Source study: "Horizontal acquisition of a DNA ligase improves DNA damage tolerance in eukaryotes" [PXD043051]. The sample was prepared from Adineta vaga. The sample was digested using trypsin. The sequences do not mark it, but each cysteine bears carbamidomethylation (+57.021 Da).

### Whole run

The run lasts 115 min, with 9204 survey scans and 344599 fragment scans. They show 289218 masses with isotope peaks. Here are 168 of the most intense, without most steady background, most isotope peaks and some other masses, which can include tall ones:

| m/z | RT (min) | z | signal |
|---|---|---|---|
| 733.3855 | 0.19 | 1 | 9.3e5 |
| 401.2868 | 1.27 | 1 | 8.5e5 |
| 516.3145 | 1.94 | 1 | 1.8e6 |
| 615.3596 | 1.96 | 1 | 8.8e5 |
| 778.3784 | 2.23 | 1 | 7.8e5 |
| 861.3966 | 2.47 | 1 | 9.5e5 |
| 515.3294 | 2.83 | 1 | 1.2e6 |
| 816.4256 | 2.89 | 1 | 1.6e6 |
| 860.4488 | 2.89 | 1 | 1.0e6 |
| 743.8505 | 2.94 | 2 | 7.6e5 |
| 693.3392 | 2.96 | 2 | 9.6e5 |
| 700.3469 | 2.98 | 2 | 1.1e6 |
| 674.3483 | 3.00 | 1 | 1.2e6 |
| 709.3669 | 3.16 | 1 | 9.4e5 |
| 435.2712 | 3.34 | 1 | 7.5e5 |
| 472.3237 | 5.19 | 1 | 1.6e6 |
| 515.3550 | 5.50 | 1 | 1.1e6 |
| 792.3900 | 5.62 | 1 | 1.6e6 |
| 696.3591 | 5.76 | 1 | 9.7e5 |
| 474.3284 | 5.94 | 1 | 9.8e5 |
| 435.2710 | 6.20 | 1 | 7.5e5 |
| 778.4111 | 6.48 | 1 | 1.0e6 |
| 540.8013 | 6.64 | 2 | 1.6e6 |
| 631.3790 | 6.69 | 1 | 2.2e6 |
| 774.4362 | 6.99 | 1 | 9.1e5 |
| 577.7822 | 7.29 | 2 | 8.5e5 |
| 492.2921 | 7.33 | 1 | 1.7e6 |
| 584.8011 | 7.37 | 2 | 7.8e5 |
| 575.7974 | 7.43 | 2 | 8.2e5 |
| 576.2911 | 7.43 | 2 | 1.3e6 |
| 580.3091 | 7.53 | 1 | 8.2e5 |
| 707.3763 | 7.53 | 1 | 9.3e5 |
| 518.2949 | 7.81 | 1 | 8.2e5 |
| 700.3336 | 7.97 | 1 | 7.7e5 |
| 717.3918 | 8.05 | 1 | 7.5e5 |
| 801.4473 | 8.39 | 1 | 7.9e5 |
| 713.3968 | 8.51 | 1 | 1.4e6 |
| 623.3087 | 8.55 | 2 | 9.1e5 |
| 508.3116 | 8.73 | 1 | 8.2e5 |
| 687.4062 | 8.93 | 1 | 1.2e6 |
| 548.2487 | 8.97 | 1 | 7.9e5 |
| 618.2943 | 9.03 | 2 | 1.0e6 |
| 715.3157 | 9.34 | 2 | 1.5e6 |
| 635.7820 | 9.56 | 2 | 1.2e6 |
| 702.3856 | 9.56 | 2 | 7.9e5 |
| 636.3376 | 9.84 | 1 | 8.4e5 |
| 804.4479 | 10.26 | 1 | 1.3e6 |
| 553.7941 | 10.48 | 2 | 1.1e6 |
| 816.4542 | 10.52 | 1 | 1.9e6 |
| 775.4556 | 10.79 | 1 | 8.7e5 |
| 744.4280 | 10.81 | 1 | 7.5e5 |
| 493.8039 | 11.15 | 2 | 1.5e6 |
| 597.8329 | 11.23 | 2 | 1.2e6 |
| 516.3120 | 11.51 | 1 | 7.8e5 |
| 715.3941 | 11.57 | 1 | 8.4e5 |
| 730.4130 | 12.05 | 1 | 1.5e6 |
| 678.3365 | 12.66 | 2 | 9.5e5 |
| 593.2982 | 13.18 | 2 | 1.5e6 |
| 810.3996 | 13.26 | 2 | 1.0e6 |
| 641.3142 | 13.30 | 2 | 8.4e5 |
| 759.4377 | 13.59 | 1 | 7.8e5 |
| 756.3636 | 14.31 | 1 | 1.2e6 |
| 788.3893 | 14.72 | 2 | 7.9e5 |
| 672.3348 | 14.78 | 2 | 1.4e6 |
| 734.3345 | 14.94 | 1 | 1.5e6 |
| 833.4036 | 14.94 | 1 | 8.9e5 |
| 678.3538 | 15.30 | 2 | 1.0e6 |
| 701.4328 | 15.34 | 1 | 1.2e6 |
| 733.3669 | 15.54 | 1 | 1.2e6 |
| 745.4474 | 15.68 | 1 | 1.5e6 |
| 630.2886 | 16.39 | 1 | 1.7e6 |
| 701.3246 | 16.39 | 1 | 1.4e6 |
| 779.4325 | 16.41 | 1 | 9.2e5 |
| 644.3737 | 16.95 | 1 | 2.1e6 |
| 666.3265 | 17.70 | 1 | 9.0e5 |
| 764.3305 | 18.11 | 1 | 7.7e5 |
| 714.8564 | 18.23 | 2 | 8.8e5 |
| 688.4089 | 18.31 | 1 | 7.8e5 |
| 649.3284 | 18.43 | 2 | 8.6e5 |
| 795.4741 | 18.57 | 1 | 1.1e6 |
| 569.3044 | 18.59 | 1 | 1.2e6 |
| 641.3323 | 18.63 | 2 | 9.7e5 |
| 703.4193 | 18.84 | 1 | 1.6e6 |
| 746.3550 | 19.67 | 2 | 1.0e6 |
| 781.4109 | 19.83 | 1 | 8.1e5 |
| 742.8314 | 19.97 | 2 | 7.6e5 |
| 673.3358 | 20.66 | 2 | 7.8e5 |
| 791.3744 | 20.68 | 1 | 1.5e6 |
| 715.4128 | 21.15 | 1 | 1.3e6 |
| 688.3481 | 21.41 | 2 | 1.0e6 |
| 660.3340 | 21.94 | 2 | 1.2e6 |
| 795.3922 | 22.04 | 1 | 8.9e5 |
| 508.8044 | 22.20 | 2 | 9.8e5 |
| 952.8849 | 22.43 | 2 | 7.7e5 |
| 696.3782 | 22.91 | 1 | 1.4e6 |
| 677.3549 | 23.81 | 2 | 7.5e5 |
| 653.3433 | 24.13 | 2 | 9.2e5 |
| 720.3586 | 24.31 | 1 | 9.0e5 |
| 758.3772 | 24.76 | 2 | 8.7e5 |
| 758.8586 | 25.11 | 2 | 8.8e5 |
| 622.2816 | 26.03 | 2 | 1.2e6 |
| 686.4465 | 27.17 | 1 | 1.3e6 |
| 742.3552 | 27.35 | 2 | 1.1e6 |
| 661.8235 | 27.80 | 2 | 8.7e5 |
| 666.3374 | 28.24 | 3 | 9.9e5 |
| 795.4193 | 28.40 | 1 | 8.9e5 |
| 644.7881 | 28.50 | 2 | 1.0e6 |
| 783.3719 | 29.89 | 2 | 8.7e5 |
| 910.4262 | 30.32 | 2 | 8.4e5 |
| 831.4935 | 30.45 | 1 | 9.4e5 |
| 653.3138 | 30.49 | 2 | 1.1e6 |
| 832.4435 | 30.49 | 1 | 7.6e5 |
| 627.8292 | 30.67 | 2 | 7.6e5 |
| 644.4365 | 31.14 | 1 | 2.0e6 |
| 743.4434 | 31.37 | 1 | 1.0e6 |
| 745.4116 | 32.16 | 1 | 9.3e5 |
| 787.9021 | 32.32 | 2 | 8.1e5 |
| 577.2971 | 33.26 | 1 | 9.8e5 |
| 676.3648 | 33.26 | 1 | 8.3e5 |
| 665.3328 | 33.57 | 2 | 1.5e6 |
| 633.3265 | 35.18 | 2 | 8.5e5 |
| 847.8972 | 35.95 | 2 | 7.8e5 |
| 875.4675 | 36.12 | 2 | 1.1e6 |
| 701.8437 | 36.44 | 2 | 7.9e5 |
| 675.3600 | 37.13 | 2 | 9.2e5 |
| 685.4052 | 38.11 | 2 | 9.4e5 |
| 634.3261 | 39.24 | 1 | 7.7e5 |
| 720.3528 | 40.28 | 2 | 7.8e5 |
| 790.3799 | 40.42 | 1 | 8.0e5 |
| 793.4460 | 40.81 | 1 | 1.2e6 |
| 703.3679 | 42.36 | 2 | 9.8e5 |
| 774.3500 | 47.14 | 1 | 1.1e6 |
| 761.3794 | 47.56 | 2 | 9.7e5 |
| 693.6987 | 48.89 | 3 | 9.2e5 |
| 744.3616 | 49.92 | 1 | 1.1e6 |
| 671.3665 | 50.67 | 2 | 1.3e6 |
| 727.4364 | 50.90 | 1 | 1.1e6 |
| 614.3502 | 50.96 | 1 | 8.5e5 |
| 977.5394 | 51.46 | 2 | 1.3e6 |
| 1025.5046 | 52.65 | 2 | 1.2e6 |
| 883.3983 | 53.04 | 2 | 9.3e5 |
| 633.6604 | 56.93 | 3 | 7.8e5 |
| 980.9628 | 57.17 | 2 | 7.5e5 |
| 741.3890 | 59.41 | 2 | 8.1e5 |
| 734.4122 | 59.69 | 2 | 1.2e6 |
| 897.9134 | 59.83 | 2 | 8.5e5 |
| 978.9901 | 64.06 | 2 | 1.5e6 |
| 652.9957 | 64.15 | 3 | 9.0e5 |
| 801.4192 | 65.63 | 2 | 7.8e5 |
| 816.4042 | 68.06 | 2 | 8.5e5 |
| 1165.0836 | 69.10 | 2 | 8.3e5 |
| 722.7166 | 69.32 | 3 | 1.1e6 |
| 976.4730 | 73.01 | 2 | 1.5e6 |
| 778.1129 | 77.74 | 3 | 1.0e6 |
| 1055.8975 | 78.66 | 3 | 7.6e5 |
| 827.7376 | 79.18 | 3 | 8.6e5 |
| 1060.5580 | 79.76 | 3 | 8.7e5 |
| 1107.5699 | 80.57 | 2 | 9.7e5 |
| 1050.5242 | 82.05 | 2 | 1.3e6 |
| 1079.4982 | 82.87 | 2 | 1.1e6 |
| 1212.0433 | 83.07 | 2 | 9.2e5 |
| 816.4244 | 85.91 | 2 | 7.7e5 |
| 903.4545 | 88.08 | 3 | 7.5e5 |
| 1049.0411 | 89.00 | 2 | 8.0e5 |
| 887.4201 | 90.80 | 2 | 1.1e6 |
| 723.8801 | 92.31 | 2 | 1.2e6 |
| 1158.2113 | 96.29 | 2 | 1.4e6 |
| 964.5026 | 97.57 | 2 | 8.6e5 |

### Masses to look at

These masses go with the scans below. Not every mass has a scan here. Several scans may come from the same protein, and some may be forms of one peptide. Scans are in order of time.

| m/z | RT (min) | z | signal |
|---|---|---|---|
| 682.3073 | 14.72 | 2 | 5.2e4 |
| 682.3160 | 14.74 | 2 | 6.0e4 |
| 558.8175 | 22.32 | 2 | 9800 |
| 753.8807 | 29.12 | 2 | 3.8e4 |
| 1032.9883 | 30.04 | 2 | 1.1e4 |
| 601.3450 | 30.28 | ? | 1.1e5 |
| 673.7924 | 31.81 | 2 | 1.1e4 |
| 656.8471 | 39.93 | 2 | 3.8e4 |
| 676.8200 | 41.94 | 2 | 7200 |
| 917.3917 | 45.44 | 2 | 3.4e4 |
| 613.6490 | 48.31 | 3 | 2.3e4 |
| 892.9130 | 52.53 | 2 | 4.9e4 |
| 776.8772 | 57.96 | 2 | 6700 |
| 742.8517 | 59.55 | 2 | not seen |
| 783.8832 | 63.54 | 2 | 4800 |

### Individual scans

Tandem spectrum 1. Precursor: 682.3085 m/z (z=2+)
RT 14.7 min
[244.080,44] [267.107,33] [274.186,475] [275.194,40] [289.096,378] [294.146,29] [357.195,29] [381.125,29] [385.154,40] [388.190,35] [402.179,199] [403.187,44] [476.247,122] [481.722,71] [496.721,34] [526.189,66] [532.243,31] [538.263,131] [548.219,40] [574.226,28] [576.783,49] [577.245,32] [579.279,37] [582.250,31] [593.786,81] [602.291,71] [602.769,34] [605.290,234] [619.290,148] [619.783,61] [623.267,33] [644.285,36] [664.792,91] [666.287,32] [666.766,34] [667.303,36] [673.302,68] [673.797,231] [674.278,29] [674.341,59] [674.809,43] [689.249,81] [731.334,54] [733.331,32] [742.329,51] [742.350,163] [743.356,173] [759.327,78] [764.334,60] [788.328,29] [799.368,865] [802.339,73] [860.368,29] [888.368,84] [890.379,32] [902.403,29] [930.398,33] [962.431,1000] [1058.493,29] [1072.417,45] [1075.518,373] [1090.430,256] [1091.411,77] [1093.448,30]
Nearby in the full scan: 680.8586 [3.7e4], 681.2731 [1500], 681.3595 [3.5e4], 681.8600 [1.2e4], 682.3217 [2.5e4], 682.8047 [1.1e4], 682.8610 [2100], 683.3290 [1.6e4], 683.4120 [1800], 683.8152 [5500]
Fragment ions:
  274.186 y2
  476.247 y4
  605.290 y5
  742.350 y6
  799.368 y7
  962.431 y8
  481.722 y8²⁺
  1075.518 y9
  538.263 y9²⁺
  602.291 y10²⁺
  289.096 b2
  402.179 b3
  759.327 b6
  888.368 b7
  1090.430 b9
  294.146 y5-H2O²⁺
  1058.493 y9-NH3
  593.786 y10-NH3²⁺
  385.154 b3-NH3
  548.219 b4-NH3
  1072.417 b9-H2O
  731.334 a6
  860.368 a7
  673.302 precursor-H2O²⁺
  673.797 precursor-NH3²⁺
  267.107 internal-HE
Leading candidate: CQLYGHESDVR
ID confidence: confident
Source protein: Phospholipase A-2-activating protein (JYZ213_LOCUS36711, A0A815JPS0, Adineta steineri)

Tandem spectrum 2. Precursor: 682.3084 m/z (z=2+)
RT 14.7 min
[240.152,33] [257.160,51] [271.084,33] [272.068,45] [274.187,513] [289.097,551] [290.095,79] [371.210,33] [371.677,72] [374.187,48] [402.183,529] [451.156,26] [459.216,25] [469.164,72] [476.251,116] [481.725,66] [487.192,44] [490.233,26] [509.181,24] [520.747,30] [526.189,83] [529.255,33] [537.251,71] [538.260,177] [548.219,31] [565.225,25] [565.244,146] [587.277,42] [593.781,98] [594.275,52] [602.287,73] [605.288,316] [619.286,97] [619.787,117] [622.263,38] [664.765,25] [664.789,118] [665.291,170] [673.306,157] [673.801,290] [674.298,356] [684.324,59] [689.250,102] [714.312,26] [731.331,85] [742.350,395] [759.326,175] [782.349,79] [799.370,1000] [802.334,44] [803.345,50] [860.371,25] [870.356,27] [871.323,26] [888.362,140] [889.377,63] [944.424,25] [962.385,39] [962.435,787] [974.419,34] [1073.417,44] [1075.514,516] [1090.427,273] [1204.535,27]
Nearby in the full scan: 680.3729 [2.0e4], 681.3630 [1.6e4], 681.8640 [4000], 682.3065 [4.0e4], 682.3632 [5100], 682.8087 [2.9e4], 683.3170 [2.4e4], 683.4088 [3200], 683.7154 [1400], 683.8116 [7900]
Same precursor as scan 1 and at about the same time. The peaks in common include scan 1's y5, y6, y7, y8, y8²⁺, y9, y9²⁺ and y10²⁺.
Fragment ions:
  274.187 y2
  476.251 y4
  605.288 y5
  742.350 y6
  371.677 y6²⁺
  799.370 y7
  962.435 y8
  481.725 y8²⁺
  1075.514 y9
  538.260 y9²⁺
  602.287 y10²⁺
  289.097 b2
  402.183 b3
  565.244 b4
  622.263 b5
  759.326 b6
  888.362 b7
  1090.427 b9
  257.160 y2-NH3
  371.210 y3-H2O
  459.216 y4-NH3
  587.277 y5-H2O
  782.349 y7-NH3
  944.424 y8-H2O
  529.255 y9-H2O²⁺
  593.781 y10-NH3²⁺
  271.084 b2-H2O
  272.068 b2-NH3
  548.219 b4-NH3
  870.356 b7-H2O
  1073.417 b9-NH3
  374.187 a3
  537.251 a4
  594.275 a5
  731.331 a6
  860.371 a7
  673.306 precursor-H2O²⁺
  673.801 precursor-NH3²⁺
  469.164 internal-HESD
  487.192 internal-YGHE
  674.298 precursor-NH3²⁺ 13C
Leading candidate: CQLYGHESDVR
ID confidence: confident
Source protein: Phospholipase A-2-activating protein (JYZ213_LOCUS36711, A0A815JPS0, Adineta steineri)

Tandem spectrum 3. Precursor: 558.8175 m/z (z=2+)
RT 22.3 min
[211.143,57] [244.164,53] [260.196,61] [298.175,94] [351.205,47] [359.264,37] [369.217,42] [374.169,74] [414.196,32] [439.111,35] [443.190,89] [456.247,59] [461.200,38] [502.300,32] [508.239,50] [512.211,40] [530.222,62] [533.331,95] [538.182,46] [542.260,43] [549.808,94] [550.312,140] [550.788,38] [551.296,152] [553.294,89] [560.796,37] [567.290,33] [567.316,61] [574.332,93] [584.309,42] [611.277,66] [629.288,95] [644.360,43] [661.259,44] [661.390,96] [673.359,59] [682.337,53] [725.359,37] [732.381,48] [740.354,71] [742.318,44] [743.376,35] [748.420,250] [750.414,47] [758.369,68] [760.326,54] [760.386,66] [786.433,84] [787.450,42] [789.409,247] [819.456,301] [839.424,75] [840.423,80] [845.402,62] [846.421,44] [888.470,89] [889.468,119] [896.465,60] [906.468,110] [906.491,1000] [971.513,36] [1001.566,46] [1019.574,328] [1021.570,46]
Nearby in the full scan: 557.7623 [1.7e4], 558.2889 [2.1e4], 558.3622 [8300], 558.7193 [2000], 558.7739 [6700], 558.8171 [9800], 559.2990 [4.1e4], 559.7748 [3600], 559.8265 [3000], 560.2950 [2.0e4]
Fragment ions:
  260.196 y2
  359.264 y3
  533.331 y5
  661.390 y6
  748.420 y7
  819.456 y8
  906.491 y9
  1019.574 y10
  211.143 b2
  298.175 b3
  369.217 b4
  456.247 b5
  584.309 b6
  758.369 b8
  644.360 y6-NH3
  888.470 y9-H2O
  889.468 y9-NH3
  1001.566 y10-H2O
  351.205 b4-H2O
  740.354 b8-H2O
  839.424 b9-H2O
  840.423 b9-NH3
  549.808 precursor-H2O²⁺
  550.312 precursor-NH3²⁺
  374.169 internal-SASQ
Leading candidate: PLSASQSSVIK
ID confidence: confident
Source protein: a variant or close relative of Phospholipase A-2-activating protein (JYZ213_LOCUS36711, A0A815JPS0, Adineta steineri)

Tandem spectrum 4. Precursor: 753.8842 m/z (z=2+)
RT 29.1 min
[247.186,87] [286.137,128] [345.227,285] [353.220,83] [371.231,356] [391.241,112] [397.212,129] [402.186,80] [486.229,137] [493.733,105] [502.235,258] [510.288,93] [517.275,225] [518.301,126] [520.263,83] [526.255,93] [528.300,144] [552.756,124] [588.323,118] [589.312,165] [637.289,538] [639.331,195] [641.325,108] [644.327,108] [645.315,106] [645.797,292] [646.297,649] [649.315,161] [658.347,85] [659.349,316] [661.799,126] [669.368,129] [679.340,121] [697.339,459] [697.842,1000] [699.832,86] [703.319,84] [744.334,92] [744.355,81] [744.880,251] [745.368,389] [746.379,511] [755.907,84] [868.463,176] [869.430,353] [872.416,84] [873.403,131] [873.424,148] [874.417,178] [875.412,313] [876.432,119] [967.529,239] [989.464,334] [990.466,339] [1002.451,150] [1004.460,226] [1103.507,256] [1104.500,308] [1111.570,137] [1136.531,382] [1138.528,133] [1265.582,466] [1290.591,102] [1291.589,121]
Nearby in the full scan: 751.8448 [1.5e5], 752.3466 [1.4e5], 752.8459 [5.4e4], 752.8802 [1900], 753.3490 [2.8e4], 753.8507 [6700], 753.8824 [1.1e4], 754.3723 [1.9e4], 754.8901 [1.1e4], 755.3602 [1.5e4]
Fragment ions:
  345.227 y3
  517.275 y5
  659.349 y7
  746.379 y8
  875.412 y9
  989.464 y10
  1136.531 y11
  1265.582 y12
  697.339 y13²⁺
  371.231 b3
  518.301 b4
  486.229 y10-H2O²⁺
  353.220 b3-H2O
  744.355 b6-NH3
  744.880 precursor-H2O²⁺
  745.368 precursor-NH3²⁺
  990.466 y10 13C
Leading candidate: LKEFNESAAGDGLR
ID confidence: confident
Source protein: Phospholipase A-2-activating protein (JYZ213_LOCUS36711, A0A815JPS0, Adineta steineri)

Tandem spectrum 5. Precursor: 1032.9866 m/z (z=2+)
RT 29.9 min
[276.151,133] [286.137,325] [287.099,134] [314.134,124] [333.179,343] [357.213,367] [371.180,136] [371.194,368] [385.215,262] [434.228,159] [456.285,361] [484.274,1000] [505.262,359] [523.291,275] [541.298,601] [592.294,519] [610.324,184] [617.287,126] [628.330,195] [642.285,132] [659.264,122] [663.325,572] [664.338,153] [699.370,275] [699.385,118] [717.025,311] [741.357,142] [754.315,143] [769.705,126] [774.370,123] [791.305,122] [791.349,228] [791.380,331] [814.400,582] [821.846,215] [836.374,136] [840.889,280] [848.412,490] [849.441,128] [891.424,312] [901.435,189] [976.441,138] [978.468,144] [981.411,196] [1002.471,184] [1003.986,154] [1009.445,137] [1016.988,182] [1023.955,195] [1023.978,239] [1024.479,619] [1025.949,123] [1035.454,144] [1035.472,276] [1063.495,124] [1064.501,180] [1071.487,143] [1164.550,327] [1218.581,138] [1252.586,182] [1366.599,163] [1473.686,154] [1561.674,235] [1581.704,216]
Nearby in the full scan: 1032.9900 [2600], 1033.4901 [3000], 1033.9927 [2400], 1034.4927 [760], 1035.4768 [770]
Fragment ions: -
Leading candidate: no peptide assigned

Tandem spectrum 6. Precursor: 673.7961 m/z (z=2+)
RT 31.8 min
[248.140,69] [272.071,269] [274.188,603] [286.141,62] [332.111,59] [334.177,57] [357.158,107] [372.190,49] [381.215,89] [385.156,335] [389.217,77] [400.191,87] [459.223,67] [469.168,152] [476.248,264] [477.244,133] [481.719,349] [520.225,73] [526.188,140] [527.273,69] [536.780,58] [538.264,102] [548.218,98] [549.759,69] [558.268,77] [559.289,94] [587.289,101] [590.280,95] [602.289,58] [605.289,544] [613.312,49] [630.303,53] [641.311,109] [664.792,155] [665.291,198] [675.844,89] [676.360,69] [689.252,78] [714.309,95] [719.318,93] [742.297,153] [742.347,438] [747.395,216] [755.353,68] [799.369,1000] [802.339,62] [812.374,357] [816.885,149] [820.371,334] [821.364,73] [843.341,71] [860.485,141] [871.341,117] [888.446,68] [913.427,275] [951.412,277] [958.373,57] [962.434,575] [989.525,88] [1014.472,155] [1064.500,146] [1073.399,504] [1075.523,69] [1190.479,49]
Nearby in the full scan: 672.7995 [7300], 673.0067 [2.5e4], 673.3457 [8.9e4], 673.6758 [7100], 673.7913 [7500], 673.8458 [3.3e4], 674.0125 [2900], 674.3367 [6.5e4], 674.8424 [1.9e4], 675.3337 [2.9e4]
Relative to scan 2, this peptide measures about 17.02 Da lighter. Shared peaks include that scan's y4, y5, y6, y7, y8, y8²⁺, y9 and y9²⁺. Moved by the same mass: that scan's b2 to 272.071, b3 to 385.156, b4 to 548.218, b6 to 742.297, b7 to 871.341.
Fragment ions:
  274.188 y2
  389.217 y3
  476.248 y4
  605.289 y5
  742.347 y6
  799.369 y7
  400.191 y7²⁺
  962.434 y8
  481.719 y8²⁺
  1075.523 y9
  538.264 y9²⁺
  272.071 b2
  385.156 b3
  548.218 b4
  742.297 b6
  871.341 b7
  958.373 b8
  1073.399 b9
  372.190 y3-NH3
  459.223 y4-NH3
  587.289 y5-H2O
  357.158 a3
  520.225 a4
  843.341 a7
  664.792 precursor-H2O²⁺
  665.291 precursor-NH3²⁺
  332.111 internal-ESD
  334.177 internal-LYG
  469.168 internal-HESD
Leading candidate: CQ[-17.0265]LYGHESDVR
ID confidence: fairly confident
Source protein: Phospholipase A-2-activating protein (JYZ213_LOCUS36711, A0A815JPS0, Adineta steineri)

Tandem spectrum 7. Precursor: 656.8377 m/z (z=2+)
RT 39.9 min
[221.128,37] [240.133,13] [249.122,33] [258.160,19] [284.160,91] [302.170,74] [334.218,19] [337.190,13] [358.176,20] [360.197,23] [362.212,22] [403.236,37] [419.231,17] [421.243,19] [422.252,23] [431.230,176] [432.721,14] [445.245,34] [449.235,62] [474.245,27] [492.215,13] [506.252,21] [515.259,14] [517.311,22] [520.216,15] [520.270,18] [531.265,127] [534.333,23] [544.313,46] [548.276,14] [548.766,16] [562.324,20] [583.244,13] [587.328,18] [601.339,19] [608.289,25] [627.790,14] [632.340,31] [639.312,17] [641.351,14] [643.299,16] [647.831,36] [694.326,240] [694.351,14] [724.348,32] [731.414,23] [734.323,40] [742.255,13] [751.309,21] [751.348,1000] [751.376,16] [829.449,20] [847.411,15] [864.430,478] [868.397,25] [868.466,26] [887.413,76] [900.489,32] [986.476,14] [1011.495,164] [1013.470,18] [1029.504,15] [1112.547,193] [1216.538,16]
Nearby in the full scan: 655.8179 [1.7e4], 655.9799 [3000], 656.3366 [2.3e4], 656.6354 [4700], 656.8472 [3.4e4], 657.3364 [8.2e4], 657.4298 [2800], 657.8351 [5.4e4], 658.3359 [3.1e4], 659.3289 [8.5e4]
Fragment ions:
  360.197 y3
  474.245 y4
  531.265 y5
  694.326 y6
  751.348 y7
  864.430 y8
  432.721 y8²⁺
  1011.495 y9
  506.252 y9²⁺
  1112.547 y10
  302.170 b3
  449.235 b4
  562.324 b5
  734.323 y7-NH3
  847.411 y8-NH3
  284.160 b3-H2O
  431.230 b4-H2O
  544.313 b5-H2O
  601.339 b6-H2O
  421.243 a4
  647.831 precursor-H2O²⁺
  221.128 internal-TF-CO
  249.122 internal-TF
  419.231 internal-TFIG
Leading candidate: TVTFIGYGNQGR
ID confidence: leaning

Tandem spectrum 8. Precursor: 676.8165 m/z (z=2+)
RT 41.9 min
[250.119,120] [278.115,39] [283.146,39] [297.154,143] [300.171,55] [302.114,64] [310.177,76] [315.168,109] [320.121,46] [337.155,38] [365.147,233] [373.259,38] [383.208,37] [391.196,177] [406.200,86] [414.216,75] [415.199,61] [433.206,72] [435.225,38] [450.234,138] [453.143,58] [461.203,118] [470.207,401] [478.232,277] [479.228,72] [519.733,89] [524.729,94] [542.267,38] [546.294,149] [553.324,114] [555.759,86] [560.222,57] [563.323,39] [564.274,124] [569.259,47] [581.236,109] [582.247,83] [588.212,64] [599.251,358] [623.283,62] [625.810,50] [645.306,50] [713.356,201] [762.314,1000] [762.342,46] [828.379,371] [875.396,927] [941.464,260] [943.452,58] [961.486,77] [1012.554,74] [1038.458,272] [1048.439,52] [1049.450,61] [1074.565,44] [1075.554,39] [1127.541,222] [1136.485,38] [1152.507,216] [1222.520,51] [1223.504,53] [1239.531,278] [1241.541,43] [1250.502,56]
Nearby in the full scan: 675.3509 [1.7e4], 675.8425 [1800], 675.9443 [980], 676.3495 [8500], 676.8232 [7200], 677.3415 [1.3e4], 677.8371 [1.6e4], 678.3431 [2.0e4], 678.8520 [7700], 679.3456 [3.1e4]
Fragment ions:
  310.177 y2
  470.207 y3
  599.251 y4
  762.314 y5
  875.396 y6
  1038.458 y7
  519.733 y7²⁺
  1152.507 y8
  1239.531 y9
  315.168 b3
  478.232 b4
  581.236 y4-H2O
  1222.520 y9-NH3
  297.154 b3-H2O
  461.203 b4-NH3
  450.234 a4
  250.119 internal-NY-CO
  278.115 internal-NY
  365.147 internal-SNY
  391.196 internal-NYL
  406.200 internal-LYE
  453.143 internal-YEC
  569.259 internal-YLYE
Leading candidate: LSNYLYECYK
ID confidence: confident
Source protein: Phospholipase A-2-activating protein (JYZ213_LOCUS36711, A0A815JPS0, Adineta steineri)

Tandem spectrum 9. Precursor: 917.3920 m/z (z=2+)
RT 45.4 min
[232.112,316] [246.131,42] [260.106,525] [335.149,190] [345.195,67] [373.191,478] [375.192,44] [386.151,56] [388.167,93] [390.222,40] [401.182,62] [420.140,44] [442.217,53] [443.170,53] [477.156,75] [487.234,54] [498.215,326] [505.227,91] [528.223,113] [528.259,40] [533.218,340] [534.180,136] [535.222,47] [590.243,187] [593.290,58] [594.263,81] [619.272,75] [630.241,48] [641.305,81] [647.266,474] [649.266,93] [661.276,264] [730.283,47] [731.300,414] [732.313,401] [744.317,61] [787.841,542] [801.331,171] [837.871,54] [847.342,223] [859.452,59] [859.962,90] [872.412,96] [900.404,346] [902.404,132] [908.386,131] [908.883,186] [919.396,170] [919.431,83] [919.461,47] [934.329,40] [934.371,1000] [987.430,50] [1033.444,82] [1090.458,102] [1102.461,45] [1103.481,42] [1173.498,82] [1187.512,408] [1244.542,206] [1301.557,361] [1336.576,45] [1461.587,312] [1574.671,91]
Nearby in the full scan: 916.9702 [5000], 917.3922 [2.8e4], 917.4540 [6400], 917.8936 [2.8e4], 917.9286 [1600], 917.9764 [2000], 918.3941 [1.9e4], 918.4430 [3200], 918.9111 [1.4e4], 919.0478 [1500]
Fragment ions:
  335.149 y2
  498.215 y3
  661.276 y4
  732.313 y5
  847.342 y6
  934.371 y7
  1033.444 y8
  1090.458 y9
  1187.512 y10
  594.263 y10²⁺
  1244.542 y11
  1301.557 y12
  1461.587 y13
  731.300 y13²⁺
  1574.671 y14
  787.841 y14²⁺
  260.106 b2
  373.191 b3
  533.218 b4
  590.243 b5
  647.266 b6
  744.317 b7
  801.331 b8
  900.404 b9
  987.430 b10
  1102.461 b11
  1173.498 b12
  1336.576 b13
  232.112 a2
  345.195 a3
  505.227 a4
  619.272 a6
  872.412 a9
  908.386 precursor-H2O²⁺
  908.883 precursor-NH3²⁺
  388.167 internal-ICGG
Leading candidate: CVICGGPGVSDAYYCR
ID confidence: confident
Source protein: PHD finger-like domain-containing protein 5A (XAT740_LOCUS11460, A0A814EAZ4, Adineta ricciae)

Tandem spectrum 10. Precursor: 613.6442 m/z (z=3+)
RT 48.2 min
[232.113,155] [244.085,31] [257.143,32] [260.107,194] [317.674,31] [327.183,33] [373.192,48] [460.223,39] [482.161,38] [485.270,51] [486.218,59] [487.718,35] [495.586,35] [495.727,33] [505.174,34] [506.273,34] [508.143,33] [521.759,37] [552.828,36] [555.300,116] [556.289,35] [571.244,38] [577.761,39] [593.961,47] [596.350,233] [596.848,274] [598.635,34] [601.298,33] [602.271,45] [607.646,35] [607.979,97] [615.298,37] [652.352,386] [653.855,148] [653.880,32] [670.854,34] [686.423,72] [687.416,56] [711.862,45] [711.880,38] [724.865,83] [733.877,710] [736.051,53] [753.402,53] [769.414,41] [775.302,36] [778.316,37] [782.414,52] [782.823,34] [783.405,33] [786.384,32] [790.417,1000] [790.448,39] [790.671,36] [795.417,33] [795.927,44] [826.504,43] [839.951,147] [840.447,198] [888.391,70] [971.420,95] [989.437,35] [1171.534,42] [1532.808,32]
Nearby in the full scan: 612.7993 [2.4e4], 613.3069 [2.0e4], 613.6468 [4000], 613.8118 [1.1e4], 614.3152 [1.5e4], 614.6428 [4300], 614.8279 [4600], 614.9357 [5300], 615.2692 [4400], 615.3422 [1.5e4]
Fragment ions:
  686.423 y6
  552.828 y9²⁺
  596.350 y10²⁺
  653.855 y11²⁺
  733.877 y12²⁺
  790.417 y13²⁺
  839.951 y14²⁺
  260.107 b2
  373.192 b3
  724.865 y12-H2O²⁺
  232.113 a2
  607.646 precursor-H2O³⁺
  607.979 precursor-NH3³⁺
  506.273 internal-SYVR
  596.848 y10²⁺ 13C
  840.447 y14²⁺ 13C
Leading candidate: CVICDSYVRPTTLVR
ID confidence: confident
Source protein: PHD finger-like domain-containing protein 5A (XAT740_LOCUS11460, A0A814EAZ4, Adineta ricciae)

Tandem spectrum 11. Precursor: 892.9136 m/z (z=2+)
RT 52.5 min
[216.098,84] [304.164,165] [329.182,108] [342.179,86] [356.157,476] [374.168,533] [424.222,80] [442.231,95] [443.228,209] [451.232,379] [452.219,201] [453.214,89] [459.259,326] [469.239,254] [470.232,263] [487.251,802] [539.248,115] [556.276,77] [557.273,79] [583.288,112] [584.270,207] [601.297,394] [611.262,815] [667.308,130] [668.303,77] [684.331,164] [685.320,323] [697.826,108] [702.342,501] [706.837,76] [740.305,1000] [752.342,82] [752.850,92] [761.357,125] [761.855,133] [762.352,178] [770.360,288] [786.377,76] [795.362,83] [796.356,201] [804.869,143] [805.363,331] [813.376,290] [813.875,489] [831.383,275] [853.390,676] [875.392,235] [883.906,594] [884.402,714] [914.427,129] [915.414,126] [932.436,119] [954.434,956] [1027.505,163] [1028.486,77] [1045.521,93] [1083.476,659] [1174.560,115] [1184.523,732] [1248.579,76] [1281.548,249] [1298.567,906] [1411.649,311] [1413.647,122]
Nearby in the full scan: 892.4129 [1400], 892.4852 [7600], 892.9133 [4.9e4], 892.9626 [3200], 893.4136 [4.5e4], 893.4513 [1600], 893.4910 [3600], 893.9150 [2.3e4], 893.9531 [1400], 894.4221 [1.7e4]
Fragment ions: -
Leading candidate: unknown

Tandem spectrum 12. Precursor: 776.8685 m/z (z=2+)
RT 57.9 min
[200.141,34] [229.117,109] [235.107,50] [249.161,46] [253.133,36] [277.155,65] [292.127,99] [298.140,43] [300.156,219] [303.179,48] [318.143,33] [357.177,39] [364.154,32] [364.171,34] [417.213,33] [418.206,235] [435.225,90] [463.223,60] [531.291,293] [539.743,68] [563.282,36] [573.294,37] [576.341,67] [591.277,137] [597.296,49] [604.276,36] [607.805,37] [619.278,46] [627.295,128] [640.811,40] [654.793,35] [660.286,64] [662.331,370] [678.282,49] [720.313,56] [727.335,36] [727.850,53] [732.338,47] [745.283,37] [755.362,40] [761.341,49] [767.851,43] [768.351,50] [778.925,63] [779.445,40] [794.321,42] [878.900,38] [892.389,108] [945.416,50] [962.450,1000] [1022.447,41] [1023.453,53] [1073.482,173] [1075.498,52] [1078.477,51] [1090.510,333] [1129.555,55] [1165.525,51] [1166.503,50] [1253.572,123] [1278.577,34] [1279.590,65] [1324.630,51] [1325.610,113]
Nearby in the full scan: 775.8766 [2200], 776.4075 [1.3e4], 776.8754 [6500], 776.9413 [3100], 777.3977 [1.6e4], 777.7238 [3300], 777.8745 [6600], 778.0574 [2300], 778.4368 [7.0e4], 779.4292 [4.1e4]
Fragment ions:
  303.179 y2
  418.206 y3
  531.291 y4
  662.331 y5
  962.450 y7
  1090.510 y8
  1253.572 y9
  627.295 y9²⁺
  1324.630 y10
  727.335 y11²⁺
  229.117 b2
  300.156 b3
  463.223 b4
  591.277 b5
  1022.447 b8
  945.416 y7-NH3
  1073.482 y8-NH3
  435.225 a4
  563.282 a5
  767.851 precursor-H2O²⁺
  768.351 precursor-NH3²⁺
  235.107 internal-AY
  357.177 internal-LDQ
  364.154 internal-EAY
  1023.453 b8 13C
Leading candidate: VEAYQWNMLDQR
ID confidence: confident
Source protein: Phospholipase A-2-activating protein (JYZ213_LOCUS36711, A0A815JPS0, Adineta steineri)

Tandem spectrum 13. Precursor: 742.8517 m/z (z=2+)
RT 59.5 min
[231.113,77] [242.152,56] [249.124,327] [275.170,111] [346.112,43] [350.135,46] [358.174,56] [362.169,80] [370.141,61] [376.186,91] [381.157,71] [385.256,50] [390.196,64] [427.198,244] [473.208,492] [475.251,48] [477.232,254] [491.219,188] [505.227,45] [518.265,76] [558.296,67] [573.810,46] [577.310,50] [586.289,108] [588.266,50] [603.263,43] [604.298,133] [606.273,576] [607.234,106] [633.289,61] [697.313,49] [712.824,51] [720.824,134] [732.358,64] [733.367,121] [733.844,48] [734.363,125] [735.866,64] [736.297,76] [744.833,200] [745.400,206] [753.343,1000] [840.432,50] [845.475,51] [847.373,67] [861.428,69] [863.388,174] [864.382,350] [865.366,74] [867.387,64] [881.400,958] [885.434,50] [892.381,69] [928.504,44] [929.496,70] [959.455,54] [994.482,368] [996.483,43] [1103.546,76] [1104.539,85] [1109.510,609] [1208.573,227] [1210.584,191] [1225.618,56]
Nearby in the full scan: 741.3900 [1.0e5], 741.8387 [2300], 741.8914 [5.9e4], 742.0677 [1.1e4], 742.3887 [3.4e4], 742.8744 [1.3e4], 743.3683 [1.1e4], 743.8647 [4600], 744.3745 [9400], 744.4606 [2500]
Fragment ions:
  275.170 y3
  390.196 y4
  477.232 y5
  606.273 y6
  753.343 y7
  881.400 y8
  994.482 y9
  1109.510 y10
  1208.573 y11
  376.186 b3
  491.219 b4
  604.298 b5
  732.358 b6
  588.266 y6-H2O
  863.388 y8-H2O
  864.382 y8-NH3
  358.174 b3-H2O
  473.208 b4-H2O
  586.289 b5-H2O
  249.124 a2
  733.844 precursor-H2O²⁺
  362.169 internal-FVD
  475.251 internal-FVDI
Leading candidate: EFVDIQFESDGAK
ID confidence: confident
Source protein: Phospholipase A-2-activating protein (JYZ213_LOCUS36711, A0A815JPS0, Adineta steineri)

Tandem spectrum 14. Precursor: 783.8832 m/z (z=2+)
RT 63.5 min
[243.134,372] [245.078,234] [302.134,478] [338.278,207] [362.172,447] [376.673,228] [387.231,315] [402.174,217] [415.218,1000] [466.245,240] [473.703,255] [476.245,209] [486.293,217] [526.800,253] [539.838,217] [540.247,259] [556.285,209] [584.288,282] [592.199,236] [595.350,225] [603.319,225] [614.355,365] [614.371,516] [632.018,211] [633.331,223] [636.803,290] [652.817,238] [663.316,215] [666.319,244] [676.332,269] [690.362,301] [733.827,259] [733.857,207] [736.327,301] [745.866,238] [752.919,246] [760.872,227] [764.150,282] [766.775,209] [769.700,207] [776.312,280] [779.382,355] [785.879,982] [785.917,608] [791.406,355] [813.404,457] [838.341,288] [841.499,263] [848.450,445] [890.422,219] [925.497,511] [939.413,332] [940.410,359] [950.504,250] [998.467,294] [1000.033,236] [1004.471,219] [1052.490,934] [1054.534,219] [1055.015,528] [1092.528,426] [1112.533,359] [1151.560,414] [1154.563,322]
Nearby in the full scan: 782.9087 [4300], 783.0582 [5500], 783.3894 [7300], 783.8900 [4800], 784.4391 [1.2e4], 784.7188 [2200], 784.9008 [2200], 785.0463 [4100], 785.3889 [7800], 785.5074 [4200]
Fragment ions: -
Leading candidate: unidentified

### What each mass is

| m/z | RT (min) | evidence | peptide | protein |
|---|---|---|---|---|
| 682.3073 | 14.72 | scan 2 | CQLYGHESDVR | Phospholipase A-2-activating protein (A0A815JPS0) |
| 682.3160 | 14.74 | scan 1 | CQLYGHESDVR | Phospholipase A-2-activating protein (A0A815JPS0) |
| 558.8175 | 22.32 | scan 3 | PLSASQSSVIK | a variant or close relative of Phospholipase A-2-activating protein (A0A815JPS0) |
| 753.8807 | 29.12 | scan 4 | LKEFNESAAGDGLR | Phospholipase A-2-activating protein (A0A815JPS0) |
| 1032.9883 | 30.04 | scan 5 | unknown | - |
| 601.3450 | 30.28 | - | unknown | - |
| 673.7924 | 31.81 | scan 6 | CQ[-17.0265]LYGHESDVR | Phospholipase A-2-activating protein (A0A815JPS0) |
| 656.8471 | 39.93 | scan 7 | TVTFIGYGNQGR (uncertain) | - |
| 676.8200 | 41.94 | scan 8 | LSNYLYECYK | Phospholipase A-2-activating protein (A0A815JPS0) |
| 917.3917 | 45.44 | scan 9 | CVICGGPGVSDAYYCR | PHD finger-like domain-containing protein 5A (A0A814EAZ4) |
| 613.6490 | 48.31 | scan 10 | CVICDSYVRPTTLVR | PHD finger-like domain-containing protein 5A (A0A814EAZ4) |
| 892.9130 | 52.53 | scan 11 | unknown | - |
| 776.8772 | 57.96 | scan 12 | VEAYQWNMLDQR | Phospholipase A-2-activating protein (A0A815JPS0) |
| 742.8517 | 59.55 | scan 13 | EFVDIQFESDGAK | Phospholipase A-2-activating protein (A0A815JPS0) |
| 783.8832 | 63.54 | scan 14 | unknown | - |

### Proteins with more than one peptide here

- Scans 1, 2, 3, 4, 6, 8, 12 and 13: 6 peptides of Phospholipase A-2-activating protein (JYZ213_LOCUS36711, A0A815JPS0, Adineta steineri) or of its close relatives.
- Scans 9 and 10: 2 peptides of PHD finger-like domain-containing protein 5A (XAT740_LOCUS11460, A0A814EAZ4, Adineta ricciae). These scans cover residues 30-44 and 58-73 of its 110 residues.